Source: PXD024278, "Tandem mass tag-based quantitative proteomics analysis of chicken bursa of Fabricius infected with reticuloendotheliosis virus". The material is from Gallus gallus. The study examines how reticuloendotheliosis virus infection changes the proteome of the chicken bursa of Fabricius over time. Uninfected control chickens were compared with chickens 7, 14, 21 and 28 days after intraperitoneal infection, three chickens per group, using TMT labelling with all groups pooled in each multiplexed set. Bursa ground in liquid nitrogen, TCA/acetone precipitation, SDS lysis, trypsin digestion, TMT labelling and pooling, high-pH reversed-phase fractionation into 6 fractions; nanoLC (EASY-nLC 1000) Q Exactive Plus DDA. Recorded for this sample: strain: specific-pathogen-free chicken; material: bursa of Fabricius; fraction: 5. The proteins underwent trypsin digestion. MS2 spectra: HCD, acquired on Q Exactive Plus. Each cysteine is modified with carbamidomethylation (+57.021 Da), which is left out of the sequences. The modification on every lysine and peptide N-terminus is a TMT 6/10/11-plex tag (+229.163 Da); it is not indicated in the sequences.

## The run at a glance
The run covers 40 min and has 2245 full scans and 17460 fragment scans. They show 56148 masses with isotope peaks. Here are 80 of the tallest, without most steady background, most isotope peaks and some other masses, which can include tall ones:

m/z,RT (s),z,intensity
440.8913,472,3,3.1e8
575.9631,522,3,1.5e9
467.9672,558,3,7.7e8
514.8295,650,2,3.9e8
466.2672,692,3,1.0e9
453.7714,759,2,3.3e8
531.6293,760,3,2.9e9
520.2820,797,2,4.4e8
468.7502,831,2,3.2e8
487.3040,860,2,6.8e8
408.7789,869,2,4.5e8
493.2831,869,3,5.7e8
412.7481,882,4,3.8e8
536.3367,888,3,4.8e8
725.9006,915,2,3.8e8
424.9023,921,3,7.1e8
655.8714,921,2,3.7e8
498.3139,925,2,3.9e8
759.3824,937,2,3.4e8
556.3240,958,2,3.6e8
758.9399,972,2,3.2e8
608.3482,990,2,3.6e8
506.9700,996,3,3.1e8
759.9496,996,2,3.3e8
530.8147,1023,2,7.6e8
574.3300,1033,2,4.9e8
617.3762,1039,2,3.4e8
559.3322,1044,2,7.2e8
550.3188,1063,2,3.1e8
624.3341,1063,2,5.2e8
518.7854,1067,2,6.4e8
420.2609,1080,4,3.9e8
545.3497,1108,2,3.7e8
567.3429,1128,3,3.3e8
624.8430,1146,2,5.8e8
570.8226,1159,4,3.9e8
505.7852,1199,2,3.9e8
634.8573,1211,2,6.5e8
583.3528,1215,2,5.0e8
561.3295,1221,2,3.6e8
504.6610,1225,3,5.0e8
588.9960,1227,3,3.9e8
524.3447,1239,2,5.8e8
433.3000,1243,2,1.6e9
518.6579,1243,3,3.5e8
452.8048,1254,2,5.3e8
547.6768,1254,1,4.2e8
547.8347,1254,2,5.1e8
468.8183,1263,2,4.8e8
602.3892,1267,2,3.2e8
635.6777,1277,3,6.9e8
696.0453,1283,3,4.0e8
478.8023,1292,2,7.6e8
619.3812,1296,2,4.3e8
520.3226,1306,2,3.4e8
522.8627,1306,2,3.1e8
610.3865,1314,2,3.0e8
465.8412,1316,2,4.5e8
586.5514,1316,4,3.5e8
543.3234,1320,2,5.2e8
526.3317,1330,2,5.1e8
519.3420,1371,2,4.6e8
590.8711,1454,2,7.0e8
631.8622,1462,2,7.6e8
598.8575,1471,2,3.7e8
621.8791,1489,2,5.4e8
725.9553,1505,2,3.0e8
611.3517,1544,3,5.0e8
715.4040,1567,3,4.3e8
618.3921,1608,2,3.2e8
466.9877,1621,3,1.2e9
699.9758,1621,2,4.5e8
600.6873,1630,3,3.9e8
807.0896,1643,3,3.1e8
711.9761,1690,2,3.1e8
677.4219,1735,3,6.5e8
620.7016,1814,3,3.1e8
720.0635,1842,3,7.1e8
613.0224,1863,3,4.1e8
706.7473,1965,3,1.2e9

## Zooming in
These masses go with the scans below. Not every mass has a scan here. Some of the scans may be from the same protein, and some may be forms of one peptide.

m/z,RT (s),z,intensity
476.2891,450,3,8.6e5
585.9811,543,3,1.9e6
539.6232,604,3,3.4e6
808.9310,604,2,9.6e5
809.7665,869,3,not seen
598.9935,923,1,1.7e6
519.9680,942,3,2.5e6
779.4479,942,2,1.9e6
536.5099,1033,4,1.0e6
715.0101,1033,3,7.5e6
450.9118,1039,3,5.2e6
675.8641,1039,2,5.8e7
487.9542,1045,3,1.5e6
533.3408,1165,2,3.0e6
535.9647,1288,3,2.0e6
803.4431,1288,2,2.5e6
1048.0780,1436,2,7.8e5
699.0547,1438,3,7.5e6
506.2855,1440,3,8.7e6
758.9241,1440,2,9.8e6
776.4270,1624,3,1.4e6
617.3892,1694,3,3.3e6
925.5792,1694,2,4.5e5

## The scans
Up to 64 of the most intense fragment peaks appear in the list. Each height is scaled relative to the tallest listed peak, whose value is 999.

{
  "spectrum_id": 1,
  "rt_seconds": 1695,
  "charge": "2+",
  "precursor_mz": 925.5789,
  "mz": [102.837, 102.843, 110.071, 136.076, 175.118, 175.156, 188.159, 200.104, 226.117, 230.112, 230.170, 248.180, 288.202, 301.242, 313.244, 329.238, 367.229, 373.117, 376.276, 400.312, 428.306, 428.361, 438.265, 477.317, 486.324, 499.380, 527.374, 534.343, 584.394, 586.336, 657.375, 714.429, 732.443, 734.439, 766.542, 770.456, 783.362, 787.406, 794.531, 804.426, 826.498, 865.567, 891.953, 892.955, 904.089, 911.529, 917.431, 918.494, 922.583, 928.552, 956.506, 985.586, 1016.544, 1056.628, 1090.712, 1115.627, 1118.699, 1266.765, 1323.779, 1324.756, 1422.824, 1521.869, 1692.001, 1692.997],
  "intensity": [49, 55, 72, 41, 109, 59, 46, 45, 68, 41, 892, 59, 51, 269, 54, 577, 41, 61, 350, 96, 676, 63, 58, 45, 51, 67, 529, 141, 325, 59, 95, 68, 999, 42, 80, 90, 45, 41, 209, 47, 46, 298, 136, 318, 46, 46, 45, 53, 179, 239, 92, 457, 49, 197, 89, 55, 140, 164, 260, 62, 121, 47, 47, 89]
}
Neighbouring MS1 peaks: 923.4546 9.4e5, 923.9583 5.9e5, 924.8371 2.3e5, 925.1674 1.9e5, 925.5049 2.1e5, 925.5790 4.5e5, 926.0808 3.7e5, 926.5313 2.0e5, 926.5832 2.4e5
Interpreted peaks: 376.28 y1, 477.32 y2, 534.34 y3, 732.44 y5, 985.59 y8, 1056.63 y9, 1266.77 y11, 1323.78 y12, 329.24 b1, 428.31 b2, 527.37 b3, 584.39 b4, 794.53 b6, 865.57 b7, 922.58 b8, 1118.70 b10, 714.43 y5-H2O, 911.53 y7-NH3, 301.24 a1, 400.31 a2, 499.38 a3, 1090.71 a10, 226.12 int. AGP, 230.17 tag ion
Putative peptide: VVVGPLAGPVPTGTK
Certainty: firm, 99%
Other contenders: none close
From: Bromodomain PHD finger transcription factor (BPTF, A0A8V1AC76)

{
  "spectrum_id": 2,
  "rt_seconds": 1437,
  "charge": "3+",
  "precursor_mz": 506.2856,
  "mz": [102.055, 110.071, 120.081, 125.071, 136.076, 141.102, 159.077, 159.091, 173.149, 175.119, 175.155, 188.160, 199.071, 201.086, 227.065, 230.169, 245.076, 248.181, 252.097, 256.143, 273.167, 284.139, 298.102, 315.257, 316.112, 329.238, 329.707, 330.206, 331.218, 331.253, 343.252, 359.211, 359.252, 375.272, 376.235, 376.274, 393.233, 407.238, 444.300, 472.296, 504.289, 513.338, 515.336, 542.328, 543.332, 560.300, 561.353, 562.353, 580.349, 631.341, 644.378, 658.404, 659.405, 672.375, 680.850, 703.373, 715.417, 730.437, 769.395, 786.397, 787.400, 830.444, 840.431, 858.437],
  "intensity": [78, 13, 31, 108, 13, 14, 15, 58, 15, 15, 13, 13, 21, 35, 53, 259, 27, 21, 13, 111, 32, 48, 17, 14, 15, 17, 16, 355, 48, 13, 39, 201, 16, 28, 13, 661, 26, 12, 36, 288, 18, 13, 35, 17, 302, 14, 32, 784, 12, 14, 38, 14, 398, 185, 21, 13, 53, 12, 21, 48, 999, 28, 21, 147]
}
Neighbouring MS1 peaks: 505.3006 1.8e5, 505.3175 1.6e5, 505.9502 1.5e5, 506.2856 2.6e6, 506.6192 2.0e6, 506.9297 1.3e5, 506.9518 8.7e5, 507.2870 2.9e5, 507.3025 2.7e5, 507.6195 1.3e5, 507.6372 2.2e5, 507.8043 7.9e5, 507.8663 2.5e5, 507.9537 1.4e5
Interpreted peaks: 376.27 y1, 562.35 y2, 659.41 y3, 330.21 y3++, 730.44 y4, 359.21 b1, 472.30 b2, 543.33 b3, 672.38 b4, 787.40 b5, 858.44 b6, 359.25 y1-NH3, 273.17 y2-NH3++, 769.40 b5-H2O, 840.43 b6-H2O, 331.22 a1, 444.30 a2, 515.34 a3, 644.38 a4, 830.44 a6, 201.09 int. AE, 227.07 int. ED-H2O, 245.08 int. ED, 256.14 int. PW-CO, 284.14 int. PW, 298.10 int. AED-H2O, 316.11 int. AED, 102.06 imm E, 159.09 imm W, 230.17 tag ion
Putative peptide: ELAEDAPWK
Certainty: firm, 99%
Other contenders: none close
From: CgABP260 (Q90WF0)

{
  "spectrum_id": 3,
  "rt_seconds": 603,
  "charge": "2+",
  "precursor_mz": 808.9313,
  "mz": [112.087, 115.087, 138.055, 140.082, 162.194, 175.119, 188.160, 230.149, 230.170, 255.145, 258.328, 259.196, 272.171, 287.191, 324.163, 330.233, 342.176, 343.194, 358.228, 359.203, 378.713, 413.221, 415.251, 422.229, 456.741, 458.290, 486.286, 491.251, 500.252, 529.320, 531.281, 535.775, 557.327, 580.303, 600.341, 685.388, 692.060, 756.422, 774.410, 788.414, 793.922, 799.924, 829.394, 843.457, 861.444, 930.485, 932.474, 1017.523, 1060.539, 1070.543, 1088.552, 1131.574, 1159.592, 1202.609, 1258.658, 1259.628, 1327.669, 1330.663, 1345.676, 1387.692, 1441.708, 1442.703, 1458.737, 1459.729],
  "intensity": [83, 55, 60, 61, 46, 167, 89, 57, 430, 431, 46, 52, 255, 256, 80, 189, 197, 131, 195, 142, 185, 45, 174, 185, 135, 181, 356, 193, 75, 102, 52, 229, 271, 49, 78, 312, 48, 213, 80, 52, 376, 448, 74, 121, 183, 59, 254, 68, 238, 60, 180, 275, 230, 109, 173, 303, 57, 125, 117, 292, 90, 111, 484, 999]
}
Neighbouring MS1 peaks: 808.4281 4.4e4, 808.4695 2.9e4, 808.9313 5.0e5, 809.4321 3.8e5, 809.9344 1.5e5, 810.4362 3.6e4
Interpreted peaks: 175.12 y1, 272.17 y2, 359.20 y3, 600.34 y6, 774.41 y8, 861.44 y9, 932.47 y10, 1060.54 y11, 1131.57 y12, 1202.61 y13, 1259.63 y14, 1330.66 y15, 287.19 b1, 358.23 b2, 415.25 b3, 486.29 b4, 557.33 b5, 685.39 b6, 756.42 b7, 843.46 b8, 930.49 b9, 1017.52 b10, 1088.55 b11, 1159.59 b12, 1258.66 b13, 1345.68 b14, 255.15 y2-NH3, 342.18 y3-NH3, 1070.54 b11-H2O, 1327.67 b14-H2O, 259.20 a1, 330.23 a2, 458.29 a4, 799.92 precursor-H2O++, 112.09 imm R-NH3, 230.17 tag ion
Putative peptide: GAGAAQASSSAAVSPR
Certainty: firm, 99%
Other contenders: none close
From: Bromodomain PHD finger transcription factor (BPTF, A0A8V1AC76)

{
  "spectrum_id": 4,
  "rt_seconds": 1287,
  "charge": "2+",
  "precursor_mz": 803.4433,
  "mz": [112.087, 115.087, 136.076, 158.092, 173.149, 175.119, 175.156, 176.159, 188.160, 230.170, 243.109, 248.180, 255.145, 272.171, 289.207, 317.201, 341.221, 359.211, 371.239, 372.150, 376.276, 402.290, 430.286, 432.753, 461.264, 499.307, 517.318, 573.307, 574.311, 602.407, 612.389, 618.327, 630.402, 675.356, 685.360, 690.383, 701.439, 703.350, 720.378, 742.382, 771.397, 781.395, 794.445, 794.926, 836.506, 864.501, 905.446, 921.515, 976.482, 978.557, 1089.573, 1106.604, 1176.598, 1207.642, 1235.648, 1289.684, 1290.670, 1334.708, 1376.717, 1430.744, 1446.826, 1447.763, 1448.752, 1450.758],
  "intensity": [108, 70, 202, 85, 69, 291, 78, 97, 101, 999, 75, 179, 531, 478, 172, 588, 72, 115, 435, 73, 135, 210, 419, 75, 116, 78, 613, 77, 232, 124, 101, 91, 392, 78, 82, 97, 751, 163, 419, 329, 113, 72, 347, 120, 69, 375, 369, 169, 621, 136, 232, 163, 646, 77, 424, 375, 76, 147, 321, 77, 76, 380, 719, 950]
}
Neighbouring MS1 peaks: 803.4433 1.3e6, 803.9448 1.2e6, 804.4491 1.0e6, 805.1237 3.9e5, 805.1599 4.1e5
Interpreted peaks: 175.12 y1, 272.17 y2, 371.24 y3, 685.36 y6, 742.38 y7, 905.45 y8, 976.48 y9, 1089.57 y10, 1176.60 y11, 1289.68 y12, 317.20 b1, 430.29 b2, 517.32 b3, 630.40 b4, 701.44 b5, 864.50 b6, 921.52 b7, 1106.60 b9, 1235.65 b10, 1334.71 b11, 158.09 y1-NH3, 255.15 y2-NH3, 499.31 b3-H2O, 612.39 b4-H2O, 289.21 a1, 402.29 a2, 602.41 a4, 836.51 a6, 1207.64 a10, 794.93 precursor-NH3++, 243.11 int. GGQ, 372.15 int. GGQE, 112.09 imm R-NH3, 136.08 imm Y, 230.17 tag ion
Putative peptide: SLSIAYGGQEVPR
Certainty: firm, 99%
Other contenders: none close
From: CgABP260 (Q90WF0)

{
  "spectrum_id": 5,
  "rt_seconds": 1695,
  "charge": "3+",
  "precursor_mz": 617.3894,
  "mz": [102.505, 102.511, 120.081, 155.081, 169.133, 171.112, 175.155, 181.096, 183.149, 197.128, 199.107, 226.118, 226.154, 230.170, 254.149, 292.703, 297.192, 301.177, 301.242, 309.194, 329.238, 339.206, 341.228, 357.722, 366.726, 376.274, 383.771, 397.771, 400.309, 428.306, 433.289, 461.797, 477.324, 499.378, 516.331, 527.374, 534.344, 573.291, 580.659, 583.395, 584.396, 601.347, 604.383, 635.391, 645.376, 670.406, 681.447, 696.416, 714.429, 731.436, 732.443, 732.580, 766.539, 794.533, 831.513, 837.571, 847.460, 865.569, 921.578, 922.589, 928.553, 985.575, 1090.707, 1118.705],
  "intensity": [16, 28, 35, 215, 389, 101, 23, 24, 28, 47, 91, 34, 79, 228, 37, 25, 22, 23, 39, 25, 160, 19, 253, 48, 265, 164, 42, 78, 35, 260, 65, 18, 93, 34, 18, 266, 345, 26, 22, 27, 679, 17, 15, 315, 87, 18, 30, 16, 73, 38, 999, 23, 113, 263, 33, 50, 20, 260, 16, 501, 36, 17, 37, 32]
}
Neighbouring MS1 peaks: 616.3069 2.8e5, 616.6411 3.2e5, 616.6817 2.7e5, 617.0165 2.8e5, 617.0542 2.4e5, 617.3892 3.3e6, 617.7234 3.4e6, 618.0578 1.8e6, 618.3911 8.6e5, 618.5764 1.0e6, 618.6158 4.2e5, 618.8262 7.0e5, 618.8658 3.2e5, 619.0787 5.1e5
The same neutral mass as scan 1, in a different charge state and at about the same time. The peaks in common include scan 1's b6, b7, b8, b10, y1, y2, y3 and y5.
Interpreted peaks: 376.27 y1, 477.32 y2, 534.34 y3, 635.39 y4, 732.44 y5, 366.73 y5++, 831.51 y6, 329.24 b1, 428.31 b2, 527.37 b3, 584.40 b4, 681.45 b5, 794.53 b6, 865.57 b7, 922.59 b8, 1118.71 b10, 516.33 y3-H2O, 309.19 y4-H2O++, 714.43 y5-H2O, 357.72 y5-H2O++, 301.24 a1, 400.31 a2, 499.38 a3, 766.54 a6, 837.57 a7, 155.08 int. GP, 169.13 int. PV-CO, 171.11 int. PT-CO, 181.10 int. PT-H2O, 197.13 int. PV, 199.11 int. PT, 226.12 int. AGP, 254.15 int. VGP, 230.17 tag ion
Putative peptide: VVVGPLAGPVPTGTK
Certainty: firm, 99%
Other contenders: none close
From: Bromodomain PHD finger transcription factor (BPTF, A0A8V1AC76)

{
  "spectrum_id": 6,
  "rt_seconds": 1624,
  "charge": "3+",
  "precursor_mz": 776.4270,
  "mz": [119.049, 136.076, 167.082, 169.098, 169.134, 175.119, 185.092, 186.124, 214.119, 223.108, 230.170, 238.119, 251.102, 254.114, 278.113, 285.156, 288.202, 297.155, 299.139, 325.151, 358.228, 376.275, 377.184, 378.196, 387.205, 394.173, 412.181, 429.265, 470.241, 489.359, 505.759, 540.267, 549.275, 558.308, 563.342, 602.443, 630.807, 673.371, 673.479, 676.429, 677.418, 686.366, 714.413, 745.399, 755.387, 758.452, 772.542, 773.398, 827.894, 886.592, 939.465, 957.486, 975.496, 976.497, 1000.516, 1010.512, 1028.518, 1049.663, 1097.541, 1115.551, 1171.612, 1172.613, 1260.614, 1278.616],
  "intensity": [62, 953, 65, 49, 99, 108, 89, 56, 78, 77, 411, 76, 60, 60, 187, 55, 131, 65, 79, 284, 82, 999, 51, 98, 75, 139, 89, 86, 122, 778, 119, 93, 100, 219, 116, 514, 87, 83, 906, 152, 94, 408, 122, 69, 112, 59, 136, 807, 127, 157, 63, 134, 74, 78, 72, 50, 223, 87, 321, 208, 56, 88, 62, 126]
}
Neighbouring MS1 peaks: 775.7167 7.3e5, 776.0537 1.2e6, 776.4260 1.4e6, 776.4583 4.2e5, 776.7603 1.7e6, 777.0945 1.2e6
Interpreted peaks: 376.28 y1, 489.36 y2, 602.44 y3, 673.48 y4, 772.54 y5, 886.59 y6, 1049.66 y7, 358.23 b1, 429.27 b2, 558.31 b3, 686.37 b4, 773.40 b5, 957.49 b7, 1028.52 b8, 1115.55 b9, 1278.62 b10, 755.39 b5-H2O, 939.47 b7-H2O, 1010.51 b8-H2O, 1097.54 b9-H2O, 1260.61 b10-H2O, 745.40 a5, 167.08 int. SP-H2O, 185.09 int. SP, 186.12 int. NV-CO, 214.12 int. NV, 223.11 int. SY-CO, 251.10 int. SY, 278.11 int. YN, 285.16 int. NVA, 377.18 int. YNV, 136.08 imm Y, 230.17 tag ion
Putative peptide: QAEQSPSASYYNVALLK
Certainty: firm, 99%
Other contenders: none close
From: FCH and mu domain containing endocytic adaptor 1 (LOC101748987, A0A8V1AH28)

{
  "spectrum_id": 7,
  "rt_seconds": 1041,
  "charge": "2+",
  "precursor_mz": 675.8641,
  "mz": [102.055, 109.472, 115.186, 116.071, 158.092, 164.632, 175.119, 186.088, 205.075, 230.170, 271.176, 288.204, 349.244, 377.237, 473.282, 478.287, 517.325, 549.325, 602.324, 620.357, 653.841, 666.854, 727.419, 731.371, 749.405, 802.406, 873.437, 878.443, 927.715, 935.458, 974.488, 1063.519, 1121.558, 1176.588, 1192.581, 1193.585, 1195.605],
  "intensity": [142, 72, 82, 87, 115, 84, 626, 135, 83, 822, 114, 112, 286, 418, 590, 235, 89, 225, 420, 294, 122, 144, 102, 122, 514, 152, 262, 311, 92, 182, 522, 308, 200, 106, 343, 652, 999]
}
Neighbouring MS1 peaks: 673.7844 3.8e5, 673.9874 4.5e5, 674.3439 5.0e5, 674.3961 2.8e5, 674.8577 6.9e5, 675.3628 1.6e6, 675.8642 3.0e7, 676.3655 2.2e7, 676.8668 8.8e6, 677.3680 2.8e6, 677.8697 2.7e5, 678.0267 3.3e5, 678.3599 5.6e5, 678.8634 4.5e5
Interpreted peaks: 175.12 y1, 288.20 y2, 473.28 y4, 602.32 y5, 731.37 y6, 802.41 y7, 873.44 y8, 974.49 y9, 377.24 b1, 478.29 b2, 549.33 b3, 620.36 b4, 749.41 b5, 878.44 b6, 935.46 b7, 1063.52 b8, 1176.59 b9, 158.09 y1-NH3, 271.18 y2-NH3, 349.24 a1, 666.85 precursor-H2O++, 186.09 int. GQ, 102.06 imm E, 230.17 tag ion
Putative peptide: FTAAEEGQLR
Certainty: firm, 99%
Other contenders: none close
From: CgABP260 (Q90WF0)

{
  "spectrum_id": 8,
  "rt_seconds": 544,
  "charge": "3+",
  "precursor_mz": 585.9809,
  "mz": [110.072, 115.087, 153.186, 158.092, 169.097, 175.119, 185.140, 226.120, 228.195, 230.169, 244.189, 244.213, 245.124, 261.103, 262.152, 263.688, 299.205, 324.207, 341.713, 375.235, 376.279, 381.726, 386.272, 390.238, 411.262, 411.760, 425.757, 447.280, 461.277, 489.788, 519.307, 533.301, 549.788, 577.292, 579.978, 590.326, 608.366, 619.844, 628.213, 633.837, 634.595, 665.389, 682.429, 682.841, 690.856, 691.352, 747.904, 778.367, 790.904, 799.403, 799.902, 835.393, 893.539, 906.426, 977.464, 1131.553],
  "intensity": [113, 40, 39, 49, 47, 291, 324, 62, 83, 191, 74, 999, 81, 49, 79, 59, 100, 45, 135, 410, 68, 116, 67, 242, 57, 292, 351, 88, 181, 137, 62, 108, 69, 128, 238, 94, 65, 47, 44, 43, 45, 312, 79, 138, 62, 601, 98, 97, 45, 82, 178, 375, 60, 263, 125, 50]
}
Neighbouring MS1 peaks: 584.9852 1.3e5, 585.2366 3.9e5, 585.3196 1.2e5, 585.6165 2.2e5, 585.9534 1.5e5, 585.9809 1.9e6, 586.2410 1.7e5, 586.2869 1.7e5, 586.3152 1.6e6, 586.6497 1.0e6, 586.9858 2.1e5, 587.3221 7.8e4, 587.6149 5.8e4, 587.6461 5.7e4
Interpreted peaks: 175.12 y1, 262.15 y2, 375.24 y3, 577.29 y5, 778.37 y7, 835.39 y8, 906.43 y9, 977.46 y10, 1131.55 y12, 386.27 b1, 682.43 b5, 341.71 b5++, 390.24 b6++, 425.76 b7++, 461.28 b8++, 489.79 b9++, 533.30 b10++, 590.33 b11++, 633.84 b12++, 691.35 b13++, 747.90 b14++, 158.09 y1-NH3, 245.12 y2-NH3, 608.37 b4-NH3, 665.39 b5-NH3, 381.73 b6-NH3++, 682.84 b13-NH3++, 579.98 precursor-H2O+++, 169.10 int. PA, 226.12 int. AGP, 230.17 tag ion
Putative peptide: RPAAGPAAGSNSDLSR
Certainty: firm, 99%
Other contenders: none close
From: FCH and mu domain containing endocytic adaptor 1 (LOC101748987, A0A8V1AH28)

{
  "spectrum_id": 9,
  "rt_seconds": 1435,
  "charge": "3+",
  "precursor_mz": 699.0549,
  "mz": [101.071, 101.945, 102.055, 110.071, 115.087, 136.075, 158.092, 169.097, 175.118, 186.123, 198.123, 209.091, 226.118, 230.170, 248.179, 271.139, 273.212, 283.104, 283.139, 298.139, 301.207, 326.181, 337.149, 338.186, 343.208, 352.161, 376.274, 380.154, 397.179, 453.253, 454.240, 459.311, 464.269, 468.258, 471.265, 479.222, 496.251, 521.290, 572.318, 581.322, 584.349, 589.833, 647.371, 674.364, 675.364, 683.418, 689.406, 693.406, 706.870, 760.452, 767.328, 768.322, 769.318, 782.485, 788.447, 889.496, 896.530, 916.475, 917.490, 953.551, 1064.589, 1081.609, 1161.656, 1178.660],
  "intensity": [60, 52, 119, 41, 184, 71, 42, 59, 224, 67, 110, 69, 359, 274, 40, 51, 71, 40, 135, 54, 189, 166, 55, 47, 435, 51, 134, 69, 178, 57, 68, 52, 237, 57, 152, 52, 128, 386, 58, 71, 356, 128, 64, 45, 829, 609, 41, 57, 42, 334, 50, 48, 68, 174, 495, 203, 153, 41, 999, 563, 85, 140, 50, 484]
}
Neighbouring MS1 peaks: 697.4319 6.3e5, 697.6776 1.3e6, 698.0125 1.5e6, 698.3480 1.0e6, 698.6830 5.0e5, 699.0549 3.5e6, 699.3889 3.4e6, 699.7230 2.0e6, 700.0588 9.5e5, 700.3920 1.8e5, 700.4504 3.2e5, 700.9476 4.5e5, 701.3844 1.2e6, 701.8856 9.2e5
Interpreted peaks: 175.12 y1, 343.21 y3, 471.27 y4, 584.35 y5, 683.42 y6, 782.49 y7, 896.53 y8, 953.55 y9, 1081.61 y10, 1178.66 y11, 589.83 y11++, 301.21 b1, 464.27 b2, 521.29 b3, 675.36 b5, 788.45 b6, 917.49 b7, 158.09 y1-NH3, 326.18 y3-NH3, 453.25 y4-H2O, 454.24 y4-NH3, 1064.59 y10-NH3, 581.32 y11-NH3++, 273.21 a1, 647.37 a5, 760.45 a6, 889.50 a7, 169.10 int. PA, 198.12 int. PQ-CO, 226.12 int. PQ, 271.14 int. GNV, 283.14 int. PQG, 397.18 int. PQGN, 496.25 int. PQGNV, 101.07 imm Q, 102.06 imm E, 136.08 imm Y, 230.17 tag ion
Putative peptide: AYGPGLEPQGNVVLQPAR
Certainty: firm, 99%
Other contenders: none close
From: CgABP260 (Q90WF0)

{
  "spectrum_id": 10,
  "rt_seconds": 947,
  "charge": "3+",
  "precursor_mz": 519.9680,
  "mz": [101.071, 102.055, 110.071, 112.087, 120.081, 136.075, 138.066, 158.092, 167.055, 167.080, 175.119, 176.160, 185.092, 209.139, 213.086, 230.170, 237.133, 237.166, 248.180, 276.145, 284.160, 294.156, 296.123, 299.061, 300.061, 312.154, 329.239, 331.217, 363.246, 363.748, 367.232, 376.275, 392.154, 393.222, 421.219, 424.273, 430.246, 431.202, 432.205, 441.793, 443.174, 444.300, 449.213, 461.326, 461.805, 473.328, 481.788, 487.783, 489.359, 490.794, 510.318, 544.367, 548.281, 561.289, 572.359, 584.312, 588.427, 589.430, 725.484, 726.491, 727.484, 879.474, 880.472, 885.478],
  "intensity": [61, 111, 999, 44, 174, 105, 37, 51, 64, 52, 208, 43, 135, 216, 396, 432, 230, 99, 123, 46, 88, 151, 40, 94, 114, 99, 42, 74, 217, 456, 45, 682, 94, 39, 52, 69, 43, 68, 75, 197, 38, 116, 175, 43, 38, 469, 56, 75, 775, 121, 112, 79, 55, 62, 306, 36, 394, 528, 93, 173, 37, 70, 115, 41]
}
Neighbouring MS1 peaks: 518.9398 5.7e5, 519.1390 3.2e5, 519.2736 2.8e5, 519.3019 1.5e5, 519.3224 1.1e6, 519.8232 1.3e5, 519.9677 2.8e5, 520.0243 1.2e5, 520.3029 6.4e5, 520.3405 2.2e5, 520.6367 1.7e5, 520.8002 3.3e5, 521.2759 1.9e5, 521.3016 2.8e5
Interpreted peaks: 376.28 y1, 473.33 y2, 237.17 y2++, 544.37 y3, 331.22 b1, 444.30 b2, 572.36 b3, 885.48 b6, 101.07 imm Q, 102.06 imm E, 230.17 tag ion
Putative peptide: TLQPSEEAPK
Certainty: firm, 99%
Other contenders: none close
From: Bromodomain PHD finger transcription factor (BPTF, A0A8V1AC76)

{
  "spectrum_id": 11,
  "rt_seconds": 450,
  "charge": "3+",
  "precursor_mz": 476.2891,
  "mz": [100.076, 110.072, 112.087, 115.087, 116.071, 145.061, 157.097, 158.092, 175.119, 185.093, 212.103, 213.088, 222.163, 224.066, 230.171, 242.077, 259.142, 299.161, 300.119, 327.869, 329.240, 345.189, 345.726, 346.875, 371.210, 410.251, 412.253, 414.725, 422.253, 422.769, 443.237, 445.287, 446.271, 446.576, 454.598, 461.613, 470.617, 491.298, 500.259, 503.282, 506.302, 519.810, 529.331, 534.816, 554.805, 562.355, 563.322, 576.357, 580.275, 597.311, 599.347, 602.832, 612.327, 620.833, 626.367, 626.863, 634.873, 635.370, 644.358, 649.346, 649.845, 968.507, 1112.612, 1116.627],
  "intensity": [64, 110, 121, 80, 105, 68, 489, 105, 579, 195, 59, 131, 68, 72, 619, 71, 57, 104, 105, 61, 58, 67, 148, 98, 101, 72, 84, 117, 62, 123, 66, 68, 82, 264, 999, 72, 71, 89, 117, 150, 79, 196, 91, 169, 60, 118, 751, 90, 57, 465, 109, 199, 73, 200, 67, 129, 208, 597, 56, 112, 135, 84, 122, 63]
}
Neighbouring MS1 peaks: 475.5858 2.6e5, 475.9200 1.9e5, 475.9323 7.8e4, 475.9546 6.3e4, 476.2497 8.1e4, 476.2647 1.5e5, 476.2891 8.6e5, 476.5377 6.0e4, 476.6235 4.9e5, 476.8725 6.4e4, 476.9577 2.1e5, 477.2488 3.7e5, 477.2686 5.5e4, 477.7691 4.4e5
Interpreted peaks: 175.12 y1, 446.27 y4, 422.77 b3++, 491.30 b4++, 519.81 b5++, 158.09 y1-NH3, 259.14 y2-NH3, 470.62 precursor-NH3+++, 110.07 imm H, 112.09 imm R-NH3, 230.17 tag ion
Putative peptide: EKQHGLTR
Certainty: firm, 98%
Other contenders: none close
From: Dynactin subunit 1 (DCTN1, A0A8V0XP42)

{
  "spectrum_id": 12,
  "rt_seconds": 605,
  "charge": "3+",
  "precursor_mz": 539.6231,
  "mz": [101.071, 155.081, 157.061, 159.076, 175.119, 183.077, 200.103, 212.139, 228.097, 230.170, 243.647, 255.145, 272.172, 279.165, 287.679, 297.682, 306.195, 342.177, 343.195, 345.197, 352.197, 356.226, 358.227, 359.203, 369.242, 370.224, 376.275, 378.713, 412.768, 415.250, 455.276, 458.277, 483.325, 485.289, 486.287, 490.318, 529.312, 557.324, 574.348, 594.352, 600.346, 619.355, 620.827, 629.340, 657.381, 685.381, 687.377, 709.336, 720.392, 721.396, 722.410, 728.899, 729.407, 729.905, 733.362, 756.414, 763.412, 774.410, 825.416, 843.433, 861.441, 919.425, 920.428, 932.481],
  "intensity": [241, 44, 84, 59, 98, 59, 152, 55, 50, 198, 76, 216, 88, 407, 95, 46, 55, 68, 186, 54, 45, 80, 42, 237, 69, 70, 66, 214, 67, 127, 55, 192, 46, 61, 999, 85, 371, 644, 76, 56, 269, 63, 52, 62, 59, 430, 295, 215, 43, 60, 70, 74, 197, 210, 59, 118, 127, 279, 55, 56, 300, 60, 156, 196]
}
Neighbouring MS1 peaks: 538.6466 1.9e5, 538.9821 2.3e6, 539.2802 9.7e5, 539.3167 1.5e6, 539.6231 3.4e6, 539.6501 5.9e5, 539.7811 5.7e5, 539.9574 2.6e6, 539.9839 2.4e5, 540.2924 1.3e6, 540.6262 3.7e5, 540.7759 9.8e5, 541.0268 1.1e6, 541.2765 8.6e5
The same neutral mass as scan 3, at another charge and at about the same time. Shared peaks include that scan's b7, y1, y2, y3, y6, y8, y9 and y10.
Interpreted peaks: 175.12 y1, 272.17 y2, 359.20 y3, 458.28 y4, 529.31 y5, 600.35 y6, 687.38 y7, 774.41 y8, 861.44 y9, 932.48 y10, 358.23 b2, 415.25 b3, 486.29 b4, 557.32 b5, 685.38 b6, 756.41 b7, 255.15 y2-NH3, 342.18 y3-NH3, 843.43 y9-H2O, 159.08 int. AS, 200.10 int. AQ, 101.07 imm Q, 230.17 tag ion
Putative peptide: GAGAAQASSSAAVSPR
Certainty: firm, 99%
Other contenders: none close
From: Bromodomain PHD finger transcription factor (BPTF, A0A8V1AC76)

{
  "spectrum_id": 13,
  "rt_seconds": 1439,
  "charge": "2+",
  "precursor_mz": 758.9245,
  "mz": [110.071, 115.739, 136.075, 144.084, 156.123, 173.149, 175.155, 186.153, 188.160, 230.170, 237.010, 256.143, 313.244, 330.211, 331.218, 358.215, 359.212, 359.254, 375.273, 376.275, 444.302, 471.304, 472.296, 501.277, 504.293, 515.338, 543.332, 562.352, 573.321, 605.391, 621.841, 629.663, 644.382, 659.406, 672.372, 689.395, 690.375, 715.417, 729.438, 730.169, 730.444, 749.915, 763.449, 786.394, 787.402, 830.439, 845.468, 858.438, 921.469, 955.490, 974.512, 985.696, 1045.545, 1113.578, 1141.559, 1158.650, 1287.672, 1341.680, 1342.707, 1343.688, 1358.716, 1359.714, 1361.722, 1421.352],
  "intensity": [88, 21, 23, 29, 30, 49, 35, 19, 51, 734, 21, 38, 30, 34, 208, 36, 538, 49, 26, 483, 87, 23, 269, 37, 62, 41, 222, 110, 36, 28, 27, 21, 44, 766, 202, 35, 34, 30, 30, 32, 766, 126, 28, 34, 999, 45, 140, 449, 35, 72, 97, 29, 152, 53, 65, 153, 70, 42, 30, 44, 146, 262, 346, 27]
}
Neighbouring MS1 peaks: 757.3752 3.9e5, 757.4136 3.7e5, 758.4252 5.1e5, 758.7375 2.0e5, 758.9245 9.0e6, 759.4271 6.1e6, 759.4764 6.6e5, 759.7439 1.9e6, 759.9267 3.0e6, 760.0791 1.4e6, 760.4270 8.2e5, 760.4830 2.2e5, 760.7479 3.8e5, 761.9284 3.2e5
The same neutral mass as scan 2, at another charge and at about the same time. The peaks in common include that scan's b3, b4, b5, b6, y1, y2, y3 and y4.
Interpreted peaks: 376.28 y1, 562.35 y2, 659.41 y3, 730.44 y4, 845.47 y5, 974.51 y6, 1045.55 y7, 359.21 b1, 472.30 b2, 543.33 b3, 672.37 b4, 787.40 b5, 858.44 b6, 955.49 b7, 1141.56 b8, 331.22 a1, 444.30 a2, 515.34 a3, 644.38 a4, 830.44 a6, 1113.58 a8, 749.92 precursor-H2O++, 230.17 tag ion
Putative peptide: ELAEDAPWK
Certainty: firm, 99%
Other contenders: none close
From: CgABP260 (Q90WF0)

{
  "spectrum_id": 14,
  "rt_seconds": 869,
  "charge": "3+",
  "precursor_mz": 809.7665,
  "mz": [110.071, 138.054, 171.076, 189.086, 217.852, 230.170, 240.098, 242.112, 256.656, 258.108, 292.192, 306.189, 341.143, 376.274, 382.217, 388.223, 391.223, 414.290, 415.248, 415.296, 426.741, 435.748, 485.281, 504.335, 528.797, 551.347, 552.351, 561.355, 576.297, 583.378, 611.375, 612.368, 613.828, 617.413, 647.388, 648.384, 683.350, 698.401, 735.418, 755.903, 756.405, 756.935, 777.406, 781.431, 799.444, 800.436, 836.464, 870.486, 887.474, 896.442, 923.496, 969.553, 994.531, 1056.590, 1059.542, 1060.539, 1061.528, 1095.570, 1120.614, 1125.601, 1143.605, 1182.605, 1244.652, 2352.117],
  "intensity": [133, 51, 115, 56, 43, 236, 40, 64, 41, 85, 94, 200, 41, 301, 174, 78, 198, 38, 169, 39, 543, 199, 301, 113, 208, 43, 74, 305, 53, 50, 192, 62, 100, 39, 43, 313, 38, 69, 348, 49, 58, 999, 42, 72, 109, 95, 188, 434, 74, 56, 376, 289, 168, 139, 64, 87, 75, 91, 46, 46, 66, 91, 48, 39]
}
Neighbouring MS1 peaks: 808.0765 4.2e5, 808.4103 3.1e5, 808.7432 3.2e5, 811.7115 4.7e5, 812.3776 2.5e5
Interpreted peaks: 376.27 y1, 504.34 y2, 561.36 y3, 648.38 y4, 735.42 y5, 836.46 y6, 923.50 y7, 994.53 y8, 1095.57 y9, 1182.61 y10, 415.25 b2, 611.38 b4, 698.40 b5, 799.44 b6, 870.49 b7, 969.55 b8, 1056.59 b9, 1143.61 b10, 1244.65 b11, 1061.53 y20-H2O++, 781.43 b6-H2O, 1125.60 b10-H2O, 583.38 a4, 171.08 int. ST-H2O, 189.09 int. ST, 230.17 tag ion
Putative peptide: GQPVSTAVSSTSTASTSSGQK as its M+1 isotope
Certainty: firm, 99%
Other contenders: none close
From: Bromodomain PHD finger transcription factor (BPTF, A0A8V1AC76)

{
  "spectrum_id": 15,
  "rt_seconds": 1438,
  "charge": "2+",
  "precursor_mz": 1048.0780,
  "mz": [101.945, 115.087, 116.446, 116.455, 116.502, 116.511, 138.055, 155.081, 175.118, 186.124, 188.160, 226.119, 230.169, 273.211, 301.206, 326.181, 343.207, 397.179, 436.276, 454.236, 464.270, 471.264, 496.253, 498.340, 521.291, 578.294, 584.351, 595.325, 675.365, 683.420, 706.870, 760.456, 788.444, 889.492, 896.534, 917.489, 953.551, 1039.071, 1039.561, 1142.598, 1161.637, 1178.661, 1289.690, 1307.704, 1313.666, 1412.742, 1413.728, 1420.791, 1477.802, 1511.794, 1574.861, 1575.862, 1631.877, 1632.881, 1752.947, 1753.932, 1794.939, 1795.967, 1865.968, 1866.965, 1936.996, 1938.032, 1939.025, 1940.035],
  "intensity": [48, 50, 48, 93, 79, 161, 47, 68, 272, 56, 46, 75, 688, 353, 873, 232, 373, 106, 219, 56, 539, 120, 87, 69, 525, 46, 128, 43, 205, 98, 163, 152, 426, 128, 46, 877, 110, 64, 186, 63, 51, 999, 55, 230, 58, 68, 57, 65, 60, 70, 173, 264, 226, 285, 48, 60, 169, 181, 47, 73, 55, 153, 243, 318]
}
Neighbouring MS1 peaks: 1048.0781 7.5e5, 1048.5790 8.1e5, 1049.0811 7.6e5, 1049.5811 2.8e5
The same neutral mass as scan 9, at another charge and at about the same time. Recurring here: that scan's y1, y3, y4, y5, y6, y8, y9 and y11.
Interpreted peaks: 175.12 y1, 343.21 y3, 471.26 y4, 584.35 y5, 683.42 y6, 896.53 y8, 953.55 y9, 1178.66 y11, 1307.70 y12, 1420.79 y13, 1477.80 y14, 1574.86 y15, 1631.88 y16, 1794.94 y17, 301.21 b1, 464.27 b2, 521.29 b3, 675.37 b5, 788.44 b6, 917.49 b7, 1142.60 b9, 1313.67 b11, 1412.74 b12, 1511.79 b13, 1752.95 b15, 326.18 y3-NH3, 454.24 y4-NH3, 1161.64 y11-NH3, 1289.69 y12-H2O, 273.21 a1, 436.28 a2, 760.46 a6, 889.49 a7, 1039.07 precursor-H2O++, 1039.56 precursor-NH3++, 155.08 int. GP, 226.12 int. PQ, 397.18 int. PQGN, 496.25 int. PQGNV, 230.17 tag ion, 1575.86 y15 13C, 1632.88 y16 13C
Putative peptide: AYGPGLEPQGNVVLQPAR
Certainty: firm, 99%
Other contenders: none close
From: CgABP260 (Q90WF0)

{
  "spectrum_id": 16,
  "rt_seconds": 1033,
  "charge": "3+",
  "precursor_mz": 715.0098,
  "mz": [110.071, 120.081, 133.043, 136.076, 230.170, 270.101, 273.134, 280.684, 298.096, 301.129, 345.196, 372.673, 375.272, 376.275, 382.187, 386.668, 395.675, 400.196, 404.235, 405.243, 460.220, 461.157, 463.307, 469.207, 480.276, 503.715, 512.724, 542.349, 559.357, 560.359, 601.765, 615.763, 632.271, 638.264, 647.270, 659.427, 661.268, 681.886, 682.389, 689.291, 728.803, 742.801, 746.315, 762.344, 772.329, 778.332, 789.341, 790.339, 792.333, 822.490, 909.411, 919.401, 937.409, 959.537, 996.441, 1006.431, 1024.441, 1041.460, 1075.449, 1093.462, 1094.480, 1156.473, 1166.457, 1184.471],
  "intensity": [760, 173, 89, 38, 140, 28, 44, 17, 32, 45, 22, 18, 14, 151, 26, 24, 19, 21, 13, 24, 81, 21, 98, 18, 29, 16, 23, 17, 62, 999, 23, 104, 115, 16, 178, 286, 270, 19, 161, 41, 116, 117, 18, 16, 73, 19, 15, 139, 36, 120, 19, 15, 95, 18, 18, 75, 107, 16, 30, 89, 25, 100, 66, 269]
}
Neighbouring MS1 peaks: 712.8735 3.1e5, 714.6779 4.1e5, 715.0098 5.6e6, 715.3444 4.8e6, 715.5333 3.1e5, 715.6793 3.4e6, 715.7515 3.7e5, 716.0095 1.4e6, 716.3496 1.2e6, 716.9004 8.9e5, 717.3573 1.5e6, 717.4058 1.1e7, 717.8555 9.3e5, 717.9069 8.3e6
Interpreted peaks: 376.28 y1, 463.31 y2, 560.36 y3, 280.68 y3++, 659.43 y4, 822.49 y5, 480.28 y6++, 345.20 b1, 460.22 b2, 632.27 b4, 689.29 b5, 790.34 b6, 937.41 b7, 1024.44 b8, 1184.47 b9, 661.27 b10++, 742.80 b11++, 792.33 b12++, 542.35 y3-H2O, 772.33 b6-H2O, 919.40 b7-H2O, 1006.43 b8-H2O, 1166.46 b9-H2O, 762.34 a6, 909.41 a7, 996.44 a8, 1156.47 a9, 270.10 int. CH-CO, 273.13 int. HY-CO, 298.10 int. CH, 301.13 int. HY, 400.20 int. HYV, 461.16 int. CHY, 110.07 imm H, 120.08 imm F, 133.04 imm C(cam), 136.08 imm Y, 230.17 tag ion
Putative peptide: DN[Deamidated]GDGTFSCHYVPSK
Certainty: firm, 99%
Other contenders: none close
From: CgABP260 (Q90WF0)

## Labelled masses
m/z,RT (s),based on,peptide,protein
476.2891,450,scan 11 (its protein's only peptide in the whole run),EKQHGLTR,DCTN1 (rests on one peptide)
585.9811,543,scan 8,RPAAGPAAGSNSDLSR,FCH and mu domain containing endocytic adaptor 1 (A0A8V1AH28)
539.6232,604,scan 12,GAGAAQASSSAAVSPR,BPTF
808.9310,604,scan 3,GAGAAQASSSAAVSPR,BPTF
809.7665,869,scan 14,GQPVSTAVSSTSTASTSSGQK as its M+1 isotope,BPTF
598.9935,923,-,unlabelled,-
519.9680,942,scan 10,TLQPSEEAPK,BPTF
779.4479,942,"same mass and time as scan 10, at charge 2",TLQPSEEAPK,BPTF
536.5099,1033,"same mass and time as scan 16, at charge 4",DN[Deamidated]GDGTFSCHYVPSK,CgABP260 (Q90WF0)
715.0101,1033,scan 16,DN[Deamidated]GDGTFSCHYVPSK,CgABP260 (Q90WF0)
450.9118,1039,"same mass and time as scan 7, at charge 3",FTAAEEGQLR,CgABP260 (Q90WF0)
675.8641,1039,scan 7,FTAAEEGQLR,CgABP260 (Q90WF0)
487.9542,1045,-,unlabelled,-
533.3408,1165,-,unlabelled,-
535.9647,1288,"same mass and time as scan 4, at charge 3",SLSIAYGGQEVPR,CgABP260 (Q90WF0)
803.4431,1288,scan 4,SLSIAYGGQEVPR,CgABP260 (Q90WF0)
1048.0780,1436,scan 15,AYGPGLEPQGNVVLQPAR,CgABP260 (Q90WF0)
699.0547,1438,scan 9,AYGPGLEPQGNVVLQPAR,CgABP260 (Q90WF0)
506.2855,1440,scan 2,ELAEDAPWK,CgABP260 (Q90WF0)
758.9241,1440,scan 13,ELAEDAPWK,CgABP260 (Q90WF0)
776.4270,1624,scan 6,QAEQSPSASYYNVALLK,FCH and mu domain containing endocytic adaptor 1 (A0A8V1AH28)
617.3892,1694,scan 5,VVVGPLAGPVPTGTK,BPTF
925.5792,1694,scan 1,VVVGPLAGPVPTGTK,BPTF

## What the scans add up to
- Scans 1, 3, 5, 10, 12 and 14: 4 peptides of Bromodomain PHD finger transcription factor (BPTF, A0A8V1AC76). These scans cover residues 64-79, 1589-1598, 2059-2073 and 2213-2233 of its 2864 residues.
- Scans 2, 4, 7, 9, 13, 15 and 16: 5 peptides of CgABP260 (Q90WF0). These scans cover residues 24-32, 276-293, 711-725, 1017-1026 and 1503-1515 of its 2658 residues.
- Scans 6 and 8: 2 peptides of FCH and mu domain containing endocytic adaptor 1 (LOC101748987, A0A8V1AH28). These scans cover residues 681-696 and 844-860 of its 1012 residues.